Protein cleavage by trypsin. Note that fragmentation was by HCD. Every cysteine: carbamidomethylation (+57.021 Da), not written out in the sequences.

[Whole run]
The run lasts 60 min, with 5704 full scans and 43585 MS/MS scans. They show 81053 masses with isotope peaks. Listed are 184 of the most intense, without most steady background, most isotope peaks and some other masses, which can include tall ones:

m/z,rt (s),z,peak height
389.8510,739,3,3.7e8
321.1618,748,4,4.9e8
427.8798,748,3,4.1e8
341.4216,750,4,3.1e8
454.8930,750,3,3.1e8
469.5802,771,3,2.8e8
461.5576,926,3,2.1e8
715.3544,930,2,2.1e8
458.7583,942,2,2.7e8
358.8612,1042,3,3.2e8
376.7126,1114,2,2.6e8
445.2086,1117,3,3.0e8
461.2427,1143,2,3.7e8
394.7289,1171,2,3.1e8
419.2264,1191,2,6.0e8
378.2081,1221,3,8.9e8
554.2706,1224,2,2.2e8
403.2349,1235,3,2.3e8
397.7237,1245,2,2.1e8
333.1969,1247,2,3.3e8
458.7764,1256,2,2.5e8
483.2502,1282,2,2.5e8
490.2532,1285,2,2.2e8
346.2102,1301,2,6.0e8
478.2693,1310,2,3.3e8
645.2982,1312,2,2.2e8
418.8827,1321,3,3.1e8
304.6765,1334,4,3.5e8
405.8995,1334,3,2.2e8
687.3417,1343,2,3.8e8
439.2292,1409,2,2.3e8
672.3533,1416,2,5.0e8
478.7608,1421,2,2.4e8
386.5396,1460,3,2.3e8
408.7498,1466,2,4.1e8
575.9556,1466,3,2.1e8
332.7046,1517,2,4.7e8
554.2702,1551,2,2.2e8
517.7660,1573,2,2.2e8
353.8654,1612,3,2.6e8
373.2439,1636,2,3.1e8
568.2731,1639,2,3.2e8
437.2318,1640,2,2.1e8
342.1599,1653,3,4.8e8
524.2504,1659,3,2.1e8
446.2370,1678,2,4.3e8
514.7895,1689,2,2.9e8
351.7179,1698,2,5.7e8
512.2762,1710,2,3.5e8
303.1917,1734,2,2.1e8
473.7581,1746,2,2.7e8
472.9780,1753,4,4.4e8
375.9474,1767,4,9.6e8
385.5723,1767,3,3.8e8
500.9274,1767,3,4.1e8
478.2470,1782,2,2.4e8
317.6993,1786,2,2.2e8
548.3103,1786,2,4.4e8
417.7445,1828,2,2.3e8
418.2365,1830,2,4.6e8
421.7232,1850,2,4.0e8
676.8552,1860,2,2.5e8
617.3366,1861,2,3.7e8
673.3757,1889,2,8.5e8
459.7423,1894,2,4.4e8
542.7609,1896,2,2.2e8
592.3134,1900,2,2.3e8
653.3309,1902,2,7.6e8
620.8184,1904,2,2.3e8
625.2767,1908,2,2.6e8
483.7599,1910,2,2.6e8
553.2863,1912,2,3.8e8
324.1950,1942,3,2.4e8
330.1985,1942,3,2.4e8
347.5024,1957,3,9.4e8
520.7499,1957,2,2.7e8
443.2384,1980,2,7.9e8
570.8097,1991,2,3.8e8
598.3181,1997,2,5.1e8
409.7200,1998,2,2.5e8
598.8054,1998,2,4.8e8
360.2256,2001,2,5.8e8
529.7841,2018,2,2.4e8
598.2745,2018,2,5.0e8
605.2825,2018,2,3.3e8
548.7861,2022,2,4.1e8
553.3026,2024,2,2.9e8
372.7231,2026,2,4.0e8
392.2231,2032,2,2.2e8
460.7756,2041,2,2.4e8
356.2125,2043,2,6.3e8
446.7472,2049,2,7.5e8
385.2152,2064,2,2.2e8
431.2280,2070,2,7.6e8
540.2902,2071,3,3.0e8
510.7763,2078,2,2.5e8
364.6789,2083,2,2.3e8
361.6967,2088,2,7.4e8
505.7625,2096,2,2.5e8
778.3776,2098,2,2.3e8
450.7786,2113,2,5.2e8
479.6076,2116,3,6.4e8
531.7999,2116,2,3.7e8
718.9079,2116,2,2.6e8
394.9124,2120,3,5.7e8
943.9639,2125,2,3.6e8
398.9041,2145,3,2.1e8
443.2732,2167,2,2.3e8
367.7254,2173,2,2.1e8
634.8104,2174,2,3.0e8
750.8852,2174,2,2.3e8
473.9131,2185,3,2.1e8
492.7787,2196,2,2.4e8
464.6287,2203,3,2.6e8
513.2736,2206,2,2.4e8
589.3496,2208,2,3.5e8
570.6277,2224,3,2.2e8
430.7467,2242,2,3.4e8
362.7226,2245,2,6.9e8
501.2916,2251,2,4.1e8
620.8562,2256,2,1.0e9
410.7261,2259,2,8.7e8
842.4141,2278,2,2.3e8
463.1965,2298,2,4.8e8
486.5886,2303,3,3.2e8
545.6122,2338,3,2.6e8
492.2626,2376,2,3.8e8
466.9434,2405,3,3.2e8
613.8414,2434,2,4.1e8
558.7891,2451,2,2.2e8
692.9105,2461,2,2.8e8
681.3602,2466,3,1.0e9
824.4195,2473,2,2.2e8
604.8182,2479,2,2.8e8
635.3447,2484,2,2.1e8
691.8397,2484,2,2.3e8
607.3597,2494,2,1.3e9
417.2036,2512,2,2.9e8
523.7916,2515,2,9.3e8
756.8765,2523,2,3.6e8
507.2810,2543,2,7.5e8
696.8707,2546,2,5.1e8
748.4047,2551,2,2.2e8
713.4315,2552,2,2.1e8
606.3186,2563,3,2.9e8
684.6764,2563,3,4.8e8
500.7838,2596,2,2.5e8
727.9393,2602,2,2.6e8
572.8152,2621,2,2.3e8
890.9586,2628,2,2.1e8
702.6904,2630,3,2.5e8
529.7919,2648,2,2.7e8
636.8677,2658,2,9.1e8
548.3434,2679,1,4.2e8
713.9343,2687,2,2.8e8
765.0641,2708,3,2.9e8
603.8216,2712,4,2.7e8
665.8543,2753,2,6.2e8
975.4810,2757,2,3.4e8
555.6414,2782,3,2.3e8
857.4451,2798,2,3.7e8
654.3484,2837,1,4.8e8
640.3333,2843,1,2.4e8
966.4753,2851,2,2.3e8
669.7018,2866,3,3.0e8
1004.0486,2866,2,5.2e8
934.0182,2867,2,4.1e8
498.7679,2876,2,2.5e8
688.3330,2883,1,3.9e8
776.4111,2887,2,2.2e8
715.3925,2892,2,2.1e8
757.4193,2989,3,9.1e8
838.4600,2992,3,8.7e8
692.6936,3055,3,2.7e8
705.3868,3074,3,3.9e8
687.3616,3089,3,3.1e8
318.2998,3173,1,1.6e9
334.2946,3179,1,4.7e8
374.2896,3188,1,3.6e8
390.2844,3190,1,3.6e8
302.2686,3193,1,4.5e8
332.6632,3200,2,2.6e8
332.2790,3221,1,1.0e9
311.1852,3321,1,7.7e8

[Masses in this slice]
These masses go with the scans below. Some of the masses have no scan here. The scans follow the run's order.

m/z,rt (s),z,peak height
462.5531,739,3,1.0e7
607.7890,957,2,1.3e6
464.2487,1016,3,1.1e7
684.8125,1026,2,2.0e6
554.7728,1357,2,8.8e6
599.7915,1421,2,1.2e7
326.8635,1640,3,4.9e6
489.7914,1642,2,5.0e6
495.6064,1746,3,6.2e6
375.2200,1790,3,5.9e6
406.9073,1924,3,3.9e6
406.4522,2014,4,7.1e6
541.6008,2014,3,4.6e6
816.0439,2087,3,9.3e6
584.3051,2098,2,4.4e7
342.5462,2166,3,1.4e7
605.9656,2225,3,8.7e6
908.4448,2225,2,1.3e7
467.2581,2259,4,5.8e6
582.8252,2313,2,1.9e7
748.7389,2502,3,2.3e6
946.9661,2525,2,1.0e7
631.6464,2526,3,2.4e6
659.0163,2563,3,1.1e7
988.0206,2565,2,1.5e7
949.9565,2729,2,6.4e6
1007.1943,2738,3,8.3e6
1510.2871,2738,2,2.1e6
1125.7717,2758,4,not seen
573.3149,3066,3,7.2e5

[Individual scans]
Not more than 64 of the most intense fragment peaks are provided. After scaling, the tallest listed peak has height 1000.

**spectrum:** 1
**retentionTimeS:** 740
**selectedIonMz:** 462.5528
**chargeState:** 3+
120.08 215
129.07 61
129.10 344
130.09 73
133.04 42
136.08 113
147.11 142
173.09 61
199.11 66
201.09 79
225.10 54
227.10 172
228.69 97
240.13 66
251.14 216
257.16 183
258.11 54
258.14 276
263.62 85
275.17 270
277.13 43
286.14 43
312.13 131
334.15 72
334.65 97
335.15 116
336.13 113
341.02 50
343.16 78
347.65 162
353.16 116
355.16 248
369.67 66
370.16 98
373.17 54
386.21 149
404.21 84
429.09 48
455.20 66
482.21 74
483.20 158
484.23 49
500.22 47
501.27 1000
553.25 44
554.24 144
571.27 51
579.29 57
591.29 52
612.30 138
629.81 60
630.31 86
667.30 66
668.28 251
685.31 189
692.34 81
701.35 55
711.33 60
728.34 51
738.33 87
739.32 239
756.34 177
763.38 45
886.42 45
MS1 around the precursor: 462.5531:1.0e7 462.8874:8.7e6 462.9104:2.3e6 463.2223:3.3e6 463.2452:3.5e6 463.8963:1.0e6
Peaks accounted for: y1 at 147.11, y2 at 275.17, y3 at 404.21, y4 at 501.27, y4^2 at 251.14, y5 at 630.31, y6 at 701.35, y8 at 886.42, b3 at 353.16, b4 at 500.22, b5 at 571.27, b5^2 at 286.14, b6 at 685.31, b6^2 at 343.16, b7 at 756.34, y1-H2O at 129.10, y1-NH3 at 130.09, y2-H2O at 257.16, y2-NH3 at 258.14, y3-H2O at 386.21, y4-NH3 at 484.23, y5-H2O at 612.30, b3-H2O at 335.15, b3-NH3 at 336.13, b4-H2O at 482.21, b4-NH3 at 483.20, b5-H2O at 553.25, b5-NH3 at 554.24, b5-H2O^2 at 277.13, b6-H2O at 667.30, b6-NH3 at 668.28, b6-H2O^2 at 334.15, b6-NH3^2 at 334.65, b7-H2O at 738.33, b7-NH3 at 739.32, b7-H2O^2 at 369.67, b7-NH3^2 at 370.16, internal AE-CO at 173.09, internal EP-CO at 199.11, internal AE at 201.09, internal SH at 225.10, internal EP at 227.10, internal PEQ at 355.16, imm F at 120.08
Interpretation: QSHFANAEPEQK, firm, 99%

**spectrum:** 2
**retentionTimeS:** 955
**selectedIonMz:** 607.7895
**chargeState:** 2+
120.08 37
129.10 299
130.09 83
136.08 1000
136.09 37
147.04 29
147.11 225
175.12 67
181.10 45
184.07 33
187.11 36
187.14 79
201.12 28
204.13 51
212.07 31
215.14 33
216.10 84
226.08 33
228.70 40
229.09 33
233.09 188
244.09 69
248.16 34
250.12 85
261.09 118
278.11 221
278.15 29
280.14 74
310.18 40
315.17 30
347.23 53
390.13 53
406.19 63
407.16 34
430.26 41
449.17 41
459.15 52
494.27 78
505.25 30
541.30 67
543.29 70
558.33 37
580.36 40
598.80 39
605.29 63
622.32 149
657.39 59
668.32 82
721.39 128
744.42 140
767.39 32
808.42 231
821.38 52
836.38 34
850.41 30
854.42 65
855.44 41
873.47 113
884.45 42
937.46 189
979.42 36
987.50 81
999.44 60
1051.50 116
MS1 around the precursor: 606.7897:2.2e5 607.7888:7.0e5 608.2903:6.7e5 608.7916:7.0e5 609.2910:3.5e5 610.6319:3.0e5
Peaks accounted for: y1 at 147.11, y3 at 347.23, y4 at 494.27, y5 at 622.32, y6 at 721.39, y7 at 808.42, y8 at 937.46, y9 at 1051.50, b2 at 278.11, b3 at 407.16, y1-H2O at 129.10, y1-NH3 at 130.09, y4-CH4SO at 430.26, y5-NH3 at 605.29, y6-CH4SO at 657.39, y7-CH4SO at 744.42, y8-CH4SO at 873.47, b2-NH3 at 261.09, b3-NH3 at 390.13, a2 at 250.12, internal SV at 187.11, internal TV at 201.12, internal NE-CO at 216.10, internal NE-H2O at 226.08, internal NE at 244.09, internal SVQ at 315.17, imm Y at 136.08
Interpretation: YNESVQM(ox)TVK, firm, 99%

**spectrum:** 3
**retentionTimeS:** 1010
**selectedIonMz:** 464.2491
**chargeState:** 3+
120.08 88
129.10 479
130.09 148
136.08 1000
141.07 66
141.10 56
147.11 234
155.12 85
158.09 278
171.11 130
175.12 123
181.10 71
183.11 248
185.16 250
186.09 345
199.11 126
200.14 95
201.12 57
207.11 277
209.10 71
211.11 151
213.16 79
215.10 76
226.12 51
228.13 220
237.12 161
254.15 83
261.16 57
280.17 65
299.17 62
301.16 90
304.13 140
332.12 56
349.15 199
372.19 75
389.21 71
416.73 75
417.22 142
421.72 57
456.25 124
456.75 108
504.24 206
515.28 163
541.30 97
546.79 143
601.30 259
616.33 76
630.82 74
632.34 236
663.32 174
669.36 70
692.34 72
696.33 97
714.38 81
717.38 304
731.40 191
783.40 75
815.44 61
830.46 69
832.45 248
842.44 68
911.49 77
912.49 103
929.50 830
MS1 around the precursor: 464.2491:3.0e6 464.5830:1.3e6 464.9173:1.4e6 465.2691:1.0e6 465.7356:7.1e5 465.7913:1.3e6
Peaks accounted for: y1 at 147.11, y2 at 261.16, y3 at 389.21, y4 at 504.24, y5 at 632.34, y6 at 731.40, y7 at 832.45, y7^2 at 416.73, y8 at 929.50, y9^2 at 546.79, b2 at 228.13, b3 at 299.17, y1-H2O at 129.10, y1-NH3 at 130.09, y3-NH3 at 372.19, y6-NH3 at 714.38, y8-H2O at 911.49, y8-H2O^2 at 456.25, y8-NH3^2 at 456.75, y11-NH3^2 at 630.82, b2-NH3 at 211.11, a2 at 200.14, internal NA-CO at 158.09, internal PT-CO at 171.11, internal PT-H2O at 181.10, internal TV-H2O at 183.11, internal NA at 186.09, internal PT at 199.11, internal TV at 201.12, internal NAY at 349.15, internal PTVKD at 541.30, internal PTVKDQ at 669.36, imm Y at 136.08
Interpretation: LNAYPTVKDQNK, fair, 75%

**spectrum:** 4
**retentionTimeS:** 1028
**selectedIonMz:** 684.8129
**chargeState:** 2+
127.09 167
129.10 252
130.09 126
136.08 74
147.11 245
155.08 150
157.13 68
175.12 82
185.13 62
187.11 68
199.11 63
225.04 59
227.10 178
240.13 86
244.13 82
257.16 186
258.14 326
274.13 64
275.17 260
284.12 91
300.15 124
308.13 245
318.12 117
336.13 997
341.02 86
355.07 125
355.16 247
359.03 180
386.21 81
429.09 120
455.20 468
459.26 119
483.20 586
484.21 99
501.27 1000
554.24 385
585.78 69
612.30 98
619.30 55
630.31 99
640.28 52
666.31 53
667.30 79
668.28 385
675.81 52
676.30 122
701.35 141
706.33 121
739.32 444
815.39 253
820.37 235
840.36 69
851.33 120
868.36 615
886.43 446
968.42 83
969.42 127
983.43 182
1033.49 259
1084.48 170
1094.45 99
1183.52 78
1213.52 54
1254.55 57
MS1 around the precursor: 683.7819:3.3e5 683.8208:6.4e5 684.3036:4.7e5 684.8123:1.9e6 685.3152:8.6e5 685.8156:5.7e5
Against scan 1, this peptide measures about 17.03 Da lighter. Recurring here: scan 1's y1, y2, y4, y5, y6 and y8. Shifted by that mass: scan 1's b3 to 336.13, b4 to 483.20, b5 to 554.24, b6 to 668.28, b7 to 739.32.
Peaks accounted for: y1 at 147.11, y2 at 275.17, y4 at 501.27, y5 at 630.31, y6 at 701.35, y7 at 815.39, y8 at 886.43, y9 at 1033.49, y10^2 at 585.78, b3 at 336.13, b4 at 483.20, b5 at 554.24, b6 at 668.28, b7 at 739.32, b8 at 868.36, b10 at 1094.45, y1-H2O at 129.10, y1-NH3 at 130.09, y2-H2O at 257.16, y2-NH3 at 258.14, y3-H2O at 386.21, y5-H2O at 612.30, b3-H2O at 318.12, b8-NH3 at 851.33, a3 at 308.13, a4 at 455.20, a6 at 640.28, a8 at 840.36, precursor-H2O^2 at 675.81, precursor-NH3^2 at 676.30, internal EP-CO at 199.11, internal EP at 227.10, internal PEQ at 355.16
Interpretation: (pyro)-QSHFANAEPEQK, firm, 99%

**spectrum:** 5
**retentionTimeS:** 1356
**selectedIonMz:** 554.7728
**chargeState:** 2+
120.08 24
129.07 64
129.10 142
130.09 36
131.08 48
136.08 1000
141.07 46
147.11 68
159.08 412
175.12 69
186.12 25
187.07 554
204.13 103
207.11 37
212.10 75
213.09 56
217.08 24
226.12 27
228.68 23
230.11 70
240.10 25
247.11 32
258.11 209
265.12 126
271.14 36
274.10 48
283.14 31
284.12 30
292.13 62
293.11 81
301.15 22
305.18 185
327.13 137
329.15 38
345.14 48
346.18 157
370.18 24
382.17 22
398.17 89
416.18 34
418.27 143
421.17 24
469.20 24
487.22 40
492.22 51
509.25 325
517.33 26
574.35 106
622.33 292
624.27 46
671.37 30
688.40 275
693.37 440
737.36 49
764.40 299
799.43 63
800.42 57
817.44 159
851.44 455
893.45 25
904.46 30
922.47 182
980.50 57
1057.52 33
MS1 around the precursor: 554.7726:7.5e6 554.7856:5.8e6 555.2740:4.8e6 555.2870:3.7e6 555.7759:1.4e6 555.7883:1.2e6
Peaks accounted for: y1 at 175.12, y3 at 346.18, y4 at 509.25, y5 at 622.33, y6 at 693.37, y7 at 764.40, y8 at 851.44, y9 at 922.47, b2 at 187.07, b3 at 258.11, b5 at 416.18, b6 at 487.22, y4-NH3 at 492.22, y9-H2O at 904.46, b3-H2O at 240.10, b4-H2O at 327.13, b5-H2O at 398.17, b6-H2O at 469.20, a2 at 159.08, a3 at 230.11, internal AASA at 301.15, imm Y at 136.08
Interpretation: DAASAALYGNR, firm, 99%

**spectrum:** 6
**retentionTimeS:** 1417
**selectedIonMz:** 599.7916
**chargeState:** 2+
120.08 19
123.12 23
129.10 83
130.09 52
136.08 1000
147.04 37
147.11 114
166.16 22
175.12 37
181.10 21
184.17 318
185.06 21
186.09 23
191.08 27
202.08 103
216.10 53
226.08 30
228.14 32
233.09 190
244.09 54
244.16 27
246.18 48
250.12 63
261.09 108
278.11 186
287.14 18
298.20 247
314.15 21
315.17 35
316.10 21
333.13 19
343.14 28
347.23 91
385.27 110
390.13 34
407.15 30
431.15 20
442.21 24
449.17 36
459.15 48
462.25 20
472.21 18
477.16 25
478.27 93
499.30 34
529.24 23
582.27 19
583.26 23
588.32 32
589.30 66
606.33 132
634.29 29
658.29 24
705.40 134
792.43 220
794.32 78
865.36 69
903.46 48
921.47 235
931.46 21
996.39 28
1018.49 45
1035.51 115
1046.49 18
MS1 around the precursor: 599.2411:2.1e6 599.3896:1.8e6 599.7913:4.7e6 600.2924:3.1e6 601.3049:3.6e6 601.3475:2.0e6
Relative to scan 2, the neutral mass is about 16.00 Da lighter. The peaks in common include scan 2's b2, b3, y1 and y3. Moved by the same mass: scan 2's y4 to 478.27, y5 to 606.33, y6 to 705.40, y7 to 792.43, y8 to 921.47.
Peaks accounted for: y1 at 147.11, y2 at 246.18, y3 at 347.23, y4 at 478.27, y5 at 606.33, y6 at 705.40, y7 at 792.43, y8 at 921.47, y9 at 1035.51, b2 at 278.11, b3 at 407.15, y1-H2O at 129.10, y1-NH3 at 130.09, y5-H2O at 588.32, y5-NH3 at 589.30, y8-H2O at 903.46, y9-NH3 at 1018.49, b2-NH3 at 261.09, b3-NH3 at 390.13, b4-NH3 at 477.16, a2 at 250.12, internal NE-CO at 216.10, internal NE-H2O at 226.08, internal VQ at 228.14, internal NE at 244.09, internal SVQ at 315.17, imm Y at 136.08
Interpretation: YNESVQMTVK, firm, 99%

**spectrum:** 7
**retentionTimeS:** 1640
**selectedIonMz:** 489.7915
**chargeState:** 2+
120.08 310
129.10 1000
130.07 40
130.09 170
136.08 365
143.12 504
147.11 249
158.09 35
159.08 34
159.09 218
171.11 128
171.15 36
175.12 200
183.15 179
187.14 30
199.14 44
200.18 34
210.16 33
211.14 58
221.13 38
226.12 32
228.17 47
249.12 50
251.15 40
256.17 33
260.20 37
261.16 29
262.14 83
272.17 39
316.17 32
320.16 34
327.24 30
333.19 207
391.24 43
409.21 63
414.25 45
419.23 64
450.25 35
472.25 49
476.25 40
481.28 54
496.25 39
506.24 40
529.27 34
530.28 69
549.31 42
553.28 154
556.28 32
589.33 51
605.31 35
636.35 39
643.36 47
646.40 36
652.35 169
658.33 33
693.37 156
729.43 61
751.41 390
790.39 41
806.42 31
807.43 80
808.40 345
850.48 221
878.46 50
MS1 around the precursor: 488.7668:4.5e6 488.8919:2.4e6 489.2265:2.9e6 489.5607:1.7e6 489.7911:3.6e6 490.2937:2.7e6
Peaks accounted for: y1 at 147.11, y2 at 333.19, y3 at 496.25, y4 at 553.28, y5 at 652.35, y6 at 751.41, y7 at 850.48, b2 at 228.17, b3 at 327.24, b6 at 646.40, y1-H2O at 129.10, y1-NH3 at 130.09, y2-NH3 at 316.17, b2-H2O at 210.16, b2-NH3 at 211.14, a2 at 200.18, precursor-NH3^2 at 481.28, internal VGY at 320.16, internal VVGY at 419.23, internal VGYW at 506.24, imm Y at 136.08, imm W at 159.09
Interpretation: KVVVGYWK, firm, 99%

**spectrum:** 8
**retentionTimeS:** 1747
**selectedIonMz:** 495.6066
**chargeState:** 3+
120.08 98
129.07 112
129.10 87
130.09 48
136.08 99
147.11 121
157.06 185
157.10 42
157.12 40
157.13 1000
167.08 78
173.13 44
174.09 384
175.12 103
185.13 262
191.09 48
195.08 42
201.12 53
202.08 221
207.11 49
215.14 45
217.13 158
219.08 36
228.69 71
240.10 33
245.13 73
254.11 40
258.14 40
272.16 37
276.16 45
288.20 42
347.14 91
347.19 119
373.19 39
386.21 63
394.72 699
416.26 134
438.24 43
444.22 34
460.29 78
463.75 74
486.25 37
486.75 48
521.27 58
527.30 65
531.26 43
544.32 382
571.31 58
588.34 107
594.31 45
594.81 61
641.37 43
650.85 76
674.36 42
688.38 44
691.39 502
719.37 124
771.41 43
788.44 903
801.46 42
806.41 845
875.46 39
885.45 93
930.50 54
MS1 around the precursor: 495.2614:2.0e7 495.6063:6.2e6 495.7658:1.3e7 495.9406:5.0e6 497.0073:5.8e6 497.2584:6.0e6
Peaks accounted for: y1 at 147.11, y5 at 688.38, y6 at 801.46, y7 at 930.50, y9^2 at 594.31, y10^2 at 650.85, b2 at 185.13, y1-H2O at 129.10, y1-NH3 at 130.09, y8-NH3^2 at 521.27, a2 at 157.13, y9^2 13C at 594.81
Interpretation: ALIEQELEQQRK, good, 85%

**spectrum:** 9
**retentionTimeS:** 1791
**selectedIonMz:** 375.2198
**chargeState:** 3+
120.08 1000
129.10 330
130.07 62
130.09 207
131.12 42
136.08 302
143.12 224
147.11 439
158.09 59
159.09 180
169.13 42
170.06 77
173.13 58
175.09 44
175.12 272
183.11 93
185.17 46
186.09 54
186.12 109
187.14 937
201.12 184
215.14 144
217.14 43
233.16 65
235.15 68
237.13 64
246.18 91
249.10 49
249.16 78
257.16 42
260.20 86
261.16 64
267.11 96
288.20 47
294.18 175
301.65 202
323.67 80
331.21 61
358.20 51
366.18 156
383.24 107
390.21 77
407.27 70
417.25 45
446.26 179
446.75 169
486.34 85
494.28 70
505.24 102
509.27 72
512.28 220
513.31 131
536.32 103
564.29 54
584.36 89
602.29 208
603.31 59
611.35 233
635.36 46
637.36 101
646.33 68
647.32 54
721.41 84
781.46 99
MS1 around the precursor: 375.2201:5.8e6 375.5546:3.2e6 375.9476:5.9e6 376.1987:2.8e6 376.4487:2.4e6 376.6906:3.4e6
Peaks accounted for: y1 at 147.11, y2 at 246.18, y3 at 383.24, y4 at 512.28, y5 at 611.35, y7 at 781.46, y7^3 at 261.16, b2 at 215.14, y1-H2O at 129.10, y1-NH3 at 130.09, y4-H2O at 494.28, y8-H2O^2 at 446.26, y8-NH3^2 at 446.75, a2 at 187.14, internal VEH at 366.18
Interpretation: TLQGLVEHVK, firm, 99%

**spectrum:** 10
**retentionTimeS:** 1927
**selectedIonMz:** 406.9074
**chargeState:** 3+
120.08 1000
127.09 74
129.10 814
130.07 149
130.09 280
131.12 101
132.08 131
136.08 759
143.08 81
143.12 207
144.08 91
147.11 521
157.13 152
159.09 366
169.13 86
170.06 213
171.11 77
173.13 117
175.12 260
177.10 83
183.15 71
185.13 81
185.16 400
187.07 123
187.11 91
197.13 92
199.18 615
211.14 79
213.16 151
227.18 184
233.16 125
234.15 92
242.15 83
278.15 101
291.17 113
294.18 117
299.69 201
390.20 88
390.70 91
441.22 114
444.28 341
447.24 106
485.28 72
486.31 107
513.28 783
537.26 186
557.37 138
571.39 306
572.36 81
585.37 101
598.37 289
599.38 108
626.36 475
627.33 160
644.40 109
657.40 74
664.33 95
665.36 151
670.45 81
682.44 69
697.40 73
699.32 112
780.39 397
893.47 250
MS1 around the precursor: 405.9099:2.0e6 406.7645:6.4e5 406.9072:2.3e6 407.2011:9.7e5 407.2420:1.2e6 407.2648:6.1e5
Peaks accounted for: y1 at 147.11, y3 at 390.20, y4 at 537.26, y5 at 665.36, y6 at 780.39, y6^2 at 390.70, y7 at 893.47, y7^2 at 447.24, b2 at 213.16, y1-H2O at 129.10, y1-NH3 at 130.09, a2 at 185.16, imm F at 120.08
Interpretation: VLILN(deam)KFNEK, firm, 99%

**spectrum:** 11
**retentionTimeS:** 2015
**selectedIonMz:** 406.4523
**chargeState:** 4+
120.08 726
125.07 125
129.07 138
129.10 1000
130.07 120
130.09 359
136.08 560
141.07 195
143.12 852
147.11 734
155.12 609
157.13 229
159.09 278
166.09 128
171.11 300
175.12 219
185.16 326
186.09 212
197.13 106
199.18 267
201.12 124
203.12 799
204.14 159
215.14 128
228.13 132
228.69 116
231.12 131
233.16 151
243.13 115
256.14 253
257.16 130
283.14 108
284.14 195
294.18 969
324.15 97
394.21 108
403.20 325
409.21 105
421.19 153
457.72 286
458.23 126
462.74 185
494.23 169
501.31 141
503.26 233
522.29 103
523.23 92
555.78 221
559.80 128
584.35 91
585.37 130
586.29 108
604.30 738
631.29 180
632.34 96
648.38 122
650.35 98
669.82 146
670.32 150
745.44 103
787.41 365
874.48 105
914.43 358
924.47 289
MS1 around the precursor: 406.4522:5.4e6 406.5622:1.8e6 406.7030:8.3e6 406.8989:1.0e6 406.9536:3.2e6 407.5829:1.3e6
Peaks accounted for: y1 at 147.11, y2 at 294.18, y3 at 409.21, y4 at 522.29, y5 at 650.35, y6 at 787.41, y6^2 at 394.21, y7 at 924.47, y7^2 at 462.74, y8^2 at 555.78, y9^2 at 604.30, y9^3 at 403.20, y10^2 at 669.82, b3 at 186.09, y1-H2O at 129.10, y1-NH3 at 130.09, y5-H2O at 632.34, internal GAV at 228.13, internal PWH at 421.19, internal HQLD at 494.23, imm F at 120.08, imm W at 159.09, y10^2 13C at 670.32
Interpretation: GGAVMPWHHQLDFK, firm, 99%

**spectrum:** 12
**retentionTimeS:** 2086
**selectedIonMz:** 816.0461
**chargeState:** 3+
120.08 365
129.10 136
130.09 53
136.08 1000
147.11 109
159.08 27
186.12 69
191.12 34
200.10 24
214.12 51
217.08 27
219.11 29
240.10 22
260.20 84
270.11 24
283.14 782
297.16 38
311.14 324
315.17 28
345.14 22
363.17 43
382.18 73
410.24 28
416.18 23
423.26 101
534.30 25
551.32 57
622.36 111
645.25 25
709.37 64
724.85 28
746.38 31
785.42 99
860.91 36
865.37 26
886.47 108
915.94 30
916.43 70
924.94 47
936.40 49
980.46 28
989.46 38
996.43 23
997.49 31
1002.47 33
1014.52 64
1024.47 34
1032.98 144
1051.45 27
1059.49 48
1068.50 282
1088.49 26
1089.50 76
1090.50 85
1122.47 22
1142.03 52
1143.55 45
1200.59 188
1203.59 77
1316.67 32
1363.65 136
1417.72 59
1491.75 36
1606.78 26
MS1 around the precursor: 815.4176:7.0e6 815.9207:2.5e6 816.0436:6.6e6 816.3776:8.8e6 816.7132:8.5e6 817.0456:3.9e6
Peaks accounted for: y1 at 147.11, y2 at 260.20, y3 at 423.26, y4 at 551.32, y5 at 622.36, y6 at 785.42, y7 at 886.47, y8 at 1014.52, y10 at 1200.59, y11 at 1363.65, y12 at 1491.75, y12^2 at 746.38, y13 at 1606.78, y14^2 at 860.91, y15^2 at 924.94, y16^2 at 989.46, y17^2 at 1032.98, y18^2 at 1068.50, y19^2 at 1142.03, b2 at 311.14, b3 at 382.18, y1-H2O at 129.10, y1-NH3 at 130.09, y8-NH3 at 997.49, y15-H2O^2 at 915.94, y15-NH3^2 at 916.43, y16-H2O^2 at 980.46, y17-NH3^2 at 1024.47, y18-H2O^2 at 1059.49, a2 at 283.14, internal AS at 159.08, internal FA-CO at 191.12, internal AQ at 200.10, internal SE at 217.08, internal FA at 219.11, internal SEQ at 345.14, internal YAQ at 363.17, internal ASEQ at 416.18, imm F at 120.08, imm Y at 136.08
Interpretation: YFASEQNDKYGEQTYAQYLK, firm, 99%

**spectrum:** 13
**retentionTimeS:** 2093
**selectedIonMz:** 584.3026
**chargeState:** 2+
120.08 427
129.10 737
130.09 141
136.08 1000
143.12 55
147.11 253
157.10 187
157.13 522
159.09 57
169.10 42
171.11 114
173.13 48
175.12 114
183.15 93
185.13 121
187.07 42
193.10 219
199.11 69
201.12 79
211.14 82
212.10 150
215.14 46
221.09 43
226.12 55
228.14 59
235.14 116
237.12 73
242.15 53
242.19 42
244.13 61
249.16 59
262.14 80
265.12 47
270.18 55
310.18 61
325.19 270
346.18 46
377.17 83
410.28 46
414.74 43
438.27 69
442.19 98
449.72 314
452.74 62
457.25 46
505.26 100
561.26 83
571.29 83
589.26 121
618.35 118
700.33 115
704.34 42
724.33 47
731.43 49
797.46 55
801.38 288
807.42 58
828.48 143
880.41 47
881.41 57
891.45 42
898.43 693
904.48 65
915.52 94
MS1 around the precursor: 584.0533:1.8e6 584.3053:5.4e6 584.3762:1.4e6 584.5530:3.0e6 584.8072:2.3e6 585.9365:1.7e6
Peaks accounted for: y1 at 147.11, y2 at 310.18, y3 at 457.25, y4 at 571.29, y5 at 700.33, y6 at 801.38, y7 at 898.43, y7^2 at 449.72, b2 at 157.10, b3 at 270.18, y1-NH3 at 130.09, y7-NH3 at 881.41, a2 at 129.10, a3 at 242.19, internal PT-CO at 171.11, internal IP-CO at 183.15, internal PT at 199.11, internal IP at 211.14, internal PTEN at 442.19, internal PTENF at 589.26, imm F at 120.08, imm Y at 136.08
Interpretation: GVIPTENFYK, firm, 99%

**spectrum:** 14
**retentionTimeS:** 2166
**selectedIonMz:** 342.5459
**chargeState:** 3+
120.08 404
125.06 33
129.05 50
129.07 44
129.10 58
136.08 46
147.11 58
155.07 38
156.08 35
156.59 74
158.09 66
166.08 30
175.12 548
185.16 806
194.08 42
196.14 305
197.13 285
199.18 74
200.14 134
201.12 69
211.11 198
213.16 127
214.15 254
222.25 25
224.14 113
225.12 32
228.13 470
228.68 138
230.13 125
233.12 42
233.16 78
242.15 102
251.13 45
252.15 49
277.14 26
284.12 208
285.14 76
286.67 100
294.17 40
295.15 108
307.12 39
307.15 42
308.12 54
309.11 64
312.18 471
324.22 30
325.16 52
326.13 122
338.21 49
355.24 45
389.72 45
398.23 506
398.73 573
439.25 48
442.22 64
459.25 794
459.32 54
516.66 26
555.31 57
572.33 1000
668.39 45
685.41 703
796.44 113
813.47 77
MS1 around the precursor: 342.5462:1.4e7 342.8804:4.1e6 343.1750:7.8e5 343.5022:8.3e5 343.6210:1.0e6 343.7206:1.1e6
Peaks accounted for: y1 at 175.12, y2 at 312.18, y2^2 at 156.59, y3 at 459.25, y3^2 at 230.13, y4 at 572.33, y4^2 at 286.67, y5 at 685.41, b2 at 228.13, y1-NH3 at 158.09, y2-H2O at 294.17, y2-NH3 at 295.15, y3-NH3 at 442.22, y4-NH3 at 555.31, y5-NH3 at 668.39, b2-NH3 at 211.11, a2 at 200.14, internal VL-CO at 185.16, internal VL at 213.16, internal FH at 285.14, imm F at 120.08
Interpretation: QVLIIFHR, tentative, 55%; alternatively LVQLLFHR, speculative, 30%
More than one sequence is compatible with the scan.

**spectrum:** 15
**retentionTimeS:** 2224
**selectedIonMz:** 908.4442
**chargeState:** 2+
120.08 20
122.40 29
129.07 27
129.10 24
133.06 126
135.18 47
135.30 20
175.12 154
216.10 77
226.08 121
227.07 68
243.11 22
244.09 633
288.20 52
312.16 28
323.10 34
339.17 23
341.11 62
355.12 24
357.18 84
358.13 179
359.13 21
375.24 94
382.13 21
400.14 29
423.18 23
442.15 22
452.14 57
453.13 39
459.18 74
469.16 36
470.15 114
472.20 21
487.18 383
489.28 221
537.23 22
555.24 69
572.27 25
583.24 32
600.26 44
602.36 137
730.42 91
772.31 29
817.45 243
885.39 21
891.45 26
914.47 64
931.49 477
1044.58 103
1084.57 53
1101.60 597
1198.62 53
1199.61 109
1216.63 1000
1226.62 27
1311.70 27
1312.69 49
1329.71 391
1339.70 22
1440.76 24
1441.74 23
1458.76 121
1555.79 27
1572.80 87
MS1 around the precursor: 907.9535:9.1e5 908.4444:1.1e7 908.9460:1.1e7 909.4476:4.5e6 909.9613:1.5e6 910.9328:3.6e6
Peaks accounted for: y1 at 175.12, y2 at 288.20, y3 at 375.24, y4 at 489.28, y5 at 602.36, y6 at 730.42, y7 at 817.45, y8 at 931.49, y9 at 1044.58, y10 at 1101.60, y11 at 1216.63, y12 at 1329.71, y13 at 1458.76, y14 at 1572.80, b2 at 244.09, b3 at 358.13, b4 at 487.18, b5 at 600.26, b7 at 772.31, b8 at 885.39, y8-NH3 at 914.47, y10-NH3 at 1084.57, y11-H2O at 1198.62, y11-NH3 at 1199.61, y12-H2O at 1311.70, y12-NH3 at 1312.69, y13-NH3 at 1441.74, b2-H2O at 226.08, b2-NH3 at 227.07, b3-NH3 at 341.11, b4-H2O at 469.16, b4-NH3 at 470.15, b5-NH3 at 583.24, a2 at 216.10, a4 at 459.18, a5 at 572.27, internal QN at 243.11, internal NEI-H2O at 339.17, internal NEI at 357.18
Interpretation: DQNEIDGLNSQINSLR, firm, 99%

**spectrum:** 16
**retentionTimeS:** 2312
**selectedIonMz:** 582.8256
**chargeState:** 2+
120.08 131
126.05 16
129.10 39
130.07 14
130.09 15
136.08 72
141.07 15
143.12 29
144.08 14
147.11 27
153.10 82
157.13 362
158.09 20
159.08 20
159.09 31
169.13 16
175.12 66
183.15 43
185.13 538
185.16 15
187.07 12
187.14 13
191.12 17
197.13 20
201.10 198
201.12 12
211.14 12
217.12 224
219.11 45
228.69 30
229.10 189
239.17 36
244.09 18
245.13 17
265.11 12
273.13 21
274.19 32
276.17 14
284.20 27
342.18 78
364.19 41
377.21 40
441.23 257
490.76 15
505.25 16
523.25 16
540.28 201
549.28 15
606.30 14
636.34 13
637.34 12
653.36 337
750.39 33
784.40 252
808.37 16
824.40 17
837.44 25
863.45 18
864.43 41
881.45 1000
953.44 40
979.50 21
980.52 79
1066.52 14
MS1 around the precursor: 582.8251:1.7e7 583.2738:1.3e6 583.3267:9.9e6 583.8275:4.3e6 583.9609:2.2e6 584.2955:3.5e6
Peaks accounted for: y1 at 175.12, y2 at 276.17, y3 at 377.21, y4 at 540.28, y5 at 653.36, y6 at 784.40, y7 at 881.45, y7^2 at 441.23, y8 at 980.52, y8^2 at 490.76, b2 at 185.13, b3 at 284.20, y1-NH3 at 158.09, y4-NH3 at 523.25, y7-NH3 at 864.43, a2 at 157.13, internal VP-CO at 169.13, internal VP at 197.13, internal PM-CO at 201.10, internal PM at 229.10, internal PMI at 342.18, internal PMIY at 505.25, internal PMIYT at 606.30, imm Y at 136.08
Interpretation: ALVPMIYTTR, firm, 99%

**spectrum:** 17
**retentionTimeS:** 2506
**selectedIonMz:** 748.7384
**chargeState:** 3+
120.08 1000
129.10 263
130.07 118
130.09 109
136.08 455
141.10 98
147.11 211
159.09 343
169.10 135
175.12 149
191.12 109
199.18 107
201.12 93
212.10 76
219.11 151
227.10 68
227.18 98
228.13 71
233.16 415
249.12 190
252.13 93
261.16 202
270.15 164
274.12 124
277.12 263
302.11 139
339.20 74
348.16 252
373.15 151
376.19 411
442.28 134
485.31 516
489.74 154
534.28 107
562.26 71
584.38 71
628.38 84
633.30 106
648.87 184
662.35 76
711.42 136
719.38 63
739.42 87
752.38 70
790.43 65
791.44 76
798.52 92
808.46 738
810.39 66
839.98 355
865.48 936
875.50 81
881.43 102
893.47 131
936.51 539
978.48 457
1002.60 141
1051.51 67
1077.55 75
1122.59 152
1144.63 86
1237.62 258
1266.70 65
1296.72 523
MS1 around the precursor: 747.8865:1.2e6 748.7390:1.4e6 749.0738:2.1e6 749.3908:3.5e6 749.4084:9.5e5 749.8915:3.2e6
Peaks accounted for: y1 at 175.12, y4 at 442.28, y6 at 628.38, y12 at 1296.72, y12^2 at 648.87, y16^2 at 839.98, y17^2 at 875.50, b2 at 277.12, b3 at 348.16, b14^2 at 752.38, a2 at 249.12, internal PAT-H2O at 252.13, internal PAT at 270.15, imm F at 120.08
Interpretation: FEAFAPATLPNTDKISVPLGR, firm, 99%
Probably mixed in: FLDWAGPPEPLQK (2+, m/z 749.39): y1 at 147.11, b2 at 261.16, b3 at 376.19, y4 at 485.31, b5 at 633.30, y7 at 808.46, y8 at 865.48, y9 at 936.51, y10 at 1122.59, y11 at 1237.62

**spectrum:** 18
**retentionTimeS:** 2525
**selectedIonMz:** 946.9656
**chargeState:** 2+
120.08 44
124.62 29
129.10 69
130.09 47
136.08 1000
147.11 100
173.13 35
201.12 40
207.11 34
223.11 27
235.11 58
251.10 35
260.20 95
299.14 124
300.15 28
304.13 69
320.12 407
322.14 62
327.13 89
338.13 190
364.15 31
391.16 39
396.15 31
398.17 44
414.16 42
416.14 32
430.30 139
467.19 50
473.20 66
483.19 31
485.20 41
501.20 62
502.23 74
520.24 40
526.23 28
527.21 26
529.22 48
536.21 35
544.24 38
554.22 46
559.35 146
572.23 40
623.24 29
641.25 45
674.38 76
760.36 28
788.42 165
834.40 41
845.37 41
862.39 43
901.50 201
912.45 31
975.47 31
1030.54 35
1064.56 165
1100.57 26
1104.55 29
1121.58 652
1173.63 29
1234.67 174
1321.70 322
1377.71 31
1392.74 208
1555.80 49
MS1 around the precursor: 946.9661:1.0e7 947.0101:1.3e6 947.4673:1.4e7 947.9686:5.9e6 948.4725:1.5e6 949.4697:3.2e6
Peaks accounted for: y1 at 147.11, y2 at 260.20, y4 at 430.30, y5 at 559.35, y6 at 674.38, y7 at 788.42, y8 at 901.50, y9 at 1064.56, y10 at 1121.58, y11 at 1234.67, y12 at 1321.70, y13 at 1392.74, y14 at 1555.80, b3 at 338.13, b4 at 501.20, b5 at 572.23, y1-H2O at 129.10, y1-NH3 at 130.09, y10-NH3 at 1104.55, b3-H2O at 320.12, b4-H2O at 483.19, b5-H2O at 554.22, b6-H2O at 641.25, a4 at 473.20, a5 at 544.24, internal SL-CO at 173.13, internal SL at 201.12, internal YA-CO at 207.11, internal SY-CO at 223.11, internal YA at 235.11, internal SY at 251.10, internal YY-CO at 299.14, internal YAS-H2O at 304.13, internal YAS at 322.14, internal YY at 327.13, internal YYA at 398.17, internal SYY at 414.16, internal SYYA at 485.20, imm Y at 136.08
Interpretation: SSYYASLGYLNDEGIIK, firm, 99%

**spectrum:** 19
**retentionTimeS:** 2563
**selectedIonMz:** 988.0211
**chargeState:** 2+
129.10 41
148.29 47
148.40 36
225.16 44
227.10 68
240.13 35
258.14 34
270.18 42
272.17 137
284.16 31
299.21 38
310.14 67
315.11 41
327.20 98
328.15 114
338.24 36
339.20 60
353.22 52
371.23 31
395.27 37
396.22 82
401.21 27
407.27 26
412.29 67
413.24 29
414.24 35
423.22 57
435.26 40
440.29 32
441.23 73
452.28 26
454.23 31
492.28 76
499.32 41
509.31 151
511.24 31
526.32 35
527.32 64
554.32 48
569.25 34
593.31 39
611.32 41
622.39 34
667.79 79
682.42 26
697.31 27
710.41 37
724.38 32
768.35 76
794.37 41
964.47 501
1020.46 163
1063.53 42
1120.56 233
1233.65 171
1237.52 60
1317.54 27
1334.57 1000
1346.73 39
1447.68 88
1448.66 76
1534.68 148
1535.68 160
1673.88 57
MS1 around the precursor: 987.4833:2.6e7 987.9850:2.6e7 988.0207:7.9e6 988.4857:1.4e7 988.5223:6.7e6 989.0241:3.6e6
Peaks accounted for: y4 at 454.23, y5 at 569.25, y6 at 697.31, y7 at 768.35, y9 at 964.47, y10 at 1063.53, y11 at 1120.56, y12 at 1233.65, y13 at 1346.73, y14^2 at 724.38, y16 at 1673.88, y1-H2O at 129.10, b3-H2O at 284.16, internal PET-H2O at 310.14, internal PET at 328.15, internal GVPV at 353.22, internal PVAQ at 396.22, internal TIPE at 441.23, internal PETIL at 554.32
Interpretation: STIPETILGVPVAQDSYGK, firm, 99%
Probably mixed in: GVLGLSLPGCPETYEEPR (2+, m/z 987.48): b3 at 270.18, y2 at 272.17, b4 at 327.20, y3 at 401.21, b5 at 440.29, b6 at 527.32, y6 at 794.37, y8 at 1020.46, y10 at 1237.52, y11 at 1334.57, y13 at 1534.68

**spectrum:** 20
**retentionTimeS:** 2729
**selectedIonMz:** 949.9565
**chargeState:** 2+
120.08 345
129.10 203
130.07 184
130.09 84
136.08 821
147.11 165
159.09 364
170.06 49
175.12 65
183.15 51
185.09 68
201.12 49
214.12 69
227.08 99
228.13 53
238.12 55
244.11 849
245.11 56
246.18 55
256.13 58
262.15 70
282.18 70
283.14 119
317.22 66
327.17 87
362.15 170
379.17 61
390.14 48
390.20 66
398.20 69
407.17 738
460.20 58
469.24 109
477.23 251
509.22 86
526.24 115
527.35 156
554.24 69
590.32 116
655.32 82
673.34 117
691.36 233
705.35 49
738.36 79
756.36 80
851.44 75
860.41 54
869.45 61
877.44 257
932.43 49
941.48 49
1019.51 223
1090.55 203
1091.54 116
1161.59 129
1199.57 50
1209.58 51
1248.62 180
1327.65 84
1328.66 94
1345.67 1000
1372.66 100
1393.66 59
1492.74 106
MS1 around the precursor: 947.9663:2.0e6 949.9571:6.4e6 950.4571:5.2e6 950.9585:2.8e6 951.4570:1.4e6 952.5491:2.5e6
Peaks accounted for: y1 at 147.11, y3 at 390.20, y4 at 477.23, y5 at 590.32, y6 at 691.36, y7 at 877.44, y9 at 1019.51, y10 at 1090.55, y11 at 1161.59, y12 at 1248.62, y13 at 1345.67, y13^2 at 673.34, y14 at 1492.74, b2 at 244.11, b3 at 407.17, b4 at 554.24, y1-H2O at 129.10, y1-NH3 at 130.09, y4-NH3 at 460.20, y7-NH3 at 860.41, y13-H2O at 1327.65, y14-NH3^2 at 738.36, a3 at 379.17, a4 at 526.24, internal PS at 185.09, internal IS at 201.12, internal AAA at 214.12, internal PSA-H2O at 238.12, internal PSA at 256.13, internal PSAA at 327.17, internal PSAAA at 398.20, internal PSAAAA at 469.24, imm F at 120.08, imm Y at 136.08, imm W at 159.09, y13-H2O 13C at 1328.66
Interpretation: WGYFPSAAAAWTISNEK, firm, 99%

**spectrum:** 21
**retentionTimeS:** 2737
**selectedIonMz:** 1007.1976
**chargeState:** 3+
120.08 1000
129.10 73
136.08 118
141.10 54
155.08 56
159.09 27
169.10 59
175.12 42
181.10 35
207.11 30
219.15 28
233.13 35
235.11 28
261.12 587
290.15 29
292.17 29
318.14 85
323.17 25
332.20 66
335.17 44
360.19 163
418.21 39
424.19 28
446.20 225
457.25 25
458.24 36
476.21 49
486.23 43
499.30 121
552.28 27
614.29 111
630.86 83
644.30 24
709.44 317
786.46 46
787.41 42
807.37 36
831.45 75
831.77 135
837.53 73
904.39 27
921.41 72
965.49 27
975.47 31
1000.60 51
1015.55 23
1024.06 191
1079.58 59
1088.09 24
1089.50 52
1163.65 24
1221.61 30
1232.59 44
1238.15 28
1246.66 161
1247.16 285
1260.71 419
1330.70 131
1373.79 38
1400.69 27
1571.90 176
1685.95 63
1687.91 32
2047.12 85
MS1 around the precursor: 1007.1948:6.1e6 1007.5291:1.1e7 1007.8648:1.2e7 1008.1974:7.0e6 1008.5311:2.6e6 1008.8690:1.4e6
Peaks accounted for: y1 at 175.12, y5 at 499.30, y7 at 709.44, y8 at 837.53, y9 at 1000.60, y10 at 1163.65, y11 at 1260.71, y11^2 at 630.86, y12 at 1373.79, y14 at 1571.90, y14^2 at 786.46, y15 at 1685.95, y18 at 2047.12, y18^2 at 1024.06, y19^2 at 1088.09, y22^2 at 1246.66, y24^2 at 1330.70, b2 at 261.12, b3 at 360.19, b4 at 457.25, y18-NH3^2 at 1015.55, y19-NH3^2 at 1079.58, y22-NH3^2 at 1238.15, a2 at 233.13, a3 at 332.20, internal PA-CO at 141.10, internal PG at 155.08, internal PA at 169.10, internal YK at 292.17, internal PGY at 318.14, internal PAPG at 323.17, internal PYY at 424.19, internal PGYQ at 446.20, internal PTYN at 476.21, internal PAPGY at 486.23, internal PYYK at 552.28, internal PAPGYQ at 614.29, internal PGYQPT at 644.30, imm F at 120.08, imm Y at 136.08, y22^2 13C at 1247.16
Interpretation: (ac)-AFVPAPGYQPTYNPTLPYYKPIPGGLR, firm, 99%

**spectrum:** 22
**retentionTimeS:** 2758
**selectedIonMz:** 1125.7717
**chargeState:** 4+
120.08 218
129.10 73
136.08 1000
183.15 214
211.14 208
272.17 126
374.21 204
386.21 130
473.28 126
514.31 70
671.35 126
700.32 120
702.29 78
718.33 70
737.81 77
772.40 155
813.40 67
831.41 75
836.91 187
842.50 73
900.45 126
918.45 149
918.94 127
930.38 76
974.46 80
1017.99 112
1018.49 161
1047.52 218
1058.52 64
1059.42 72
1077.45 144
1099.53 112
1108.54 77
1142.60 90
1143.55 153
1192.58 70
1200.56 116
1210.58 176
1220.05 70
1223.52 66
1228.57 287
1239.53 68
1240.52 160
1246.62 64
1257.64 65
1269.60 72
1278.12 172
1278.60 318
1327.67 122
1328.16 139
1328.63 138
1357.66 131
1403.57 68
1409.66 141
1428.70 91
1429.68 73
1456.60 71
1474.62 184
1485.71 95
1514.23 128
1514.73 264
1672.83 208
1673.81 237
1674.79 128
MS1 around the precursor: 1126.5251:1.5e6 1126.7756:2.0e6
Peaks accounted for: y4 at 514.31, y7 at 842.50, y9 at 1142.60, y10 at 1257.64, y12 at 1428.70, y14 at 1672.83, y14^2 at 836.91, y15^2 at 918.45, y17^2 at 1017.99, y18^2 at 1099.53, y21^2 at 1228.57, y22^2 at 1278.12, y26^2 at 1514.23, b11 at 1239.53, y1-H2O at 129.10, y21-NH3^2 at 1220.05, y22-NH3^2 at 1269.60, b10-NH3 at 1059.42, b13-NH3 at 1456.60, internal PLY at 374.21, internal PLYV at 473.28, imm F at 120.08, imm Y at 136.08, y17^2 13C at 1018.49, y26^2 13C at 1514.73
Interpretation: TGQQNGIDDFYYAPLYVVGNSYAQYPFGNDYHQTVRPNK, good, 90%

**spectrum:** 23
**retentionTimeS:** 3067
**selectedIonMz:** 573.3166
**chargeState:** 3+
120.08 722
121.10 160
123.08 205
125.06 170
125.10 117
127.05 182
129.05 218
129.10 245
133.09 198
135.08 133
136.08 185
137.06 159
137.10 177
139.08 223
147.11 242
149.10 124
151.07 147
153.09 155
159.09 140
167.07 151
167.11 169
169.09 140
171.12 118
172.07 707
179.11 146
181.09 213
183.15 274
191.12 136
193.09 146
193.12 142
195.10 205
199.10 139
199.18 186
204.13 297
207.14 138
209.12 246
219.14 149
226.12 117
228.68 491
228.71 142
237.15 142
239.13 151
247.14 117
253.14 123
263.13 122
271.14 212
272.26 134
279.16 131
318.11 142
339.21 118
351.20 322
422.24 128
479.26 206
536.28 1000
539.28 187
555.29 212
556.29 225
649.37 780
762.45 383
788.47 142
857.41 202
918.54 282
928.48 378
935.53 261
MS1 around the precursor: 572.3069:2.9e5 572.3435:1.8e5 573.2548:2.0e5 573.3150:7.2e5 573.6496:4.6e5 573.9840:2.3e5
Peaks accounted for: y1 at 147.11, y2 at 204.13, y3 at 351.20, y4 at 422.24, y5 at 479.26, y6 at 536.28, y7 at 649.37, y8 at 762.45, y10 at 918.54, b2 at 172.07, b3 at 271.14, b9 at 857.41, y1-H2O at 129.10, internal DMA at 318.11, imm F at 120.08
Interpretation: GNVLDMAVGVIIGGAFGK, firm, 99%

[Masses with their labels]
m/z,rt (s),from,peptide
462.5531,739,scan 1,QSHFANAEPEQK
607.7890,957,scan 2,YNESVQM(ox)TVK
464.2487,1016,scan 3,LNAYPTVKDQNK (uncertain)
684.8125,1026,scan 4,(pyro)-QSHFANAEPEQK
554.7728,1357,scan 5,DAASAALYGNR
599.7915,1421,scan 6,YNESVQMTVK
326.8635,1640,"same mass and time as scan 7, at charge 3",KVVVGYWK
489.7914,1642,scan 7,KVVVGYWK
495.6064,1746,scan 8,ALIEQELEQQRK
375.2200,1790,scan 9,TLQGLVEHVK
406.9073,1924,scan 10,VLILN(deam)KFNEK
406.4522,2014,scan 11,GGAVMPWHHQLDFK
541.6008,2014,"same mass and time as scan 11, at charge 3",GGAVMPWHHQLDFK
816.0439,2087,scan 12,YFASEQNDKYGEQTYAQYLK
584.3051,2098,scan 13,GVIPTENFYK
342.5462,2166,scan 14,QVLIIFHR (uncertain)
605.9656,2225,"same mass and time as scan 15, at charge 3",DQNEIDGLNSQINSLR
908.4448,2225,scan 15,DQNEIDGLNSQINSLR
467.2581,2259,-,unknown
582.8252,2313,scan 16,ALVPMIYTTR
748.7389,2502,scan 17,FEAFAPATLPNTDKISVPLGR
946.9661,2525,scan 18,SSYYASLGYLNDEGIIK
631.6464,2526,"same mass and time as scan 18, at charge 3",SSYYASLGYLNDEGIIK
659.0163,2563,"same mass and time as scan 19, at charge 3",STIPETILGVPVAQDSYGK
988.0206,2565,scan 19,STIPETILGVPVAQDSYGK
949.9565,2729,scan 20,WGYFPSAAAAWTISNEK
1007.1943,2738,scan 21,(ac)-AFVPAPGYQPTYNPTLPYYKPIPGGLR
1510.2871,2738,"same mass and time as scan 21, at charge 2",(ac)-AFVPAPGYQPTYNPTLPYYKPIPGGLR
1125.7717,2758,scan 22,TGQQNGIDDFYYAPLYVVGNSYAQYPFGNDYHQTVRPNK
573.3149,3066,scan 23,GNVLDMAVGVIIGGAFGK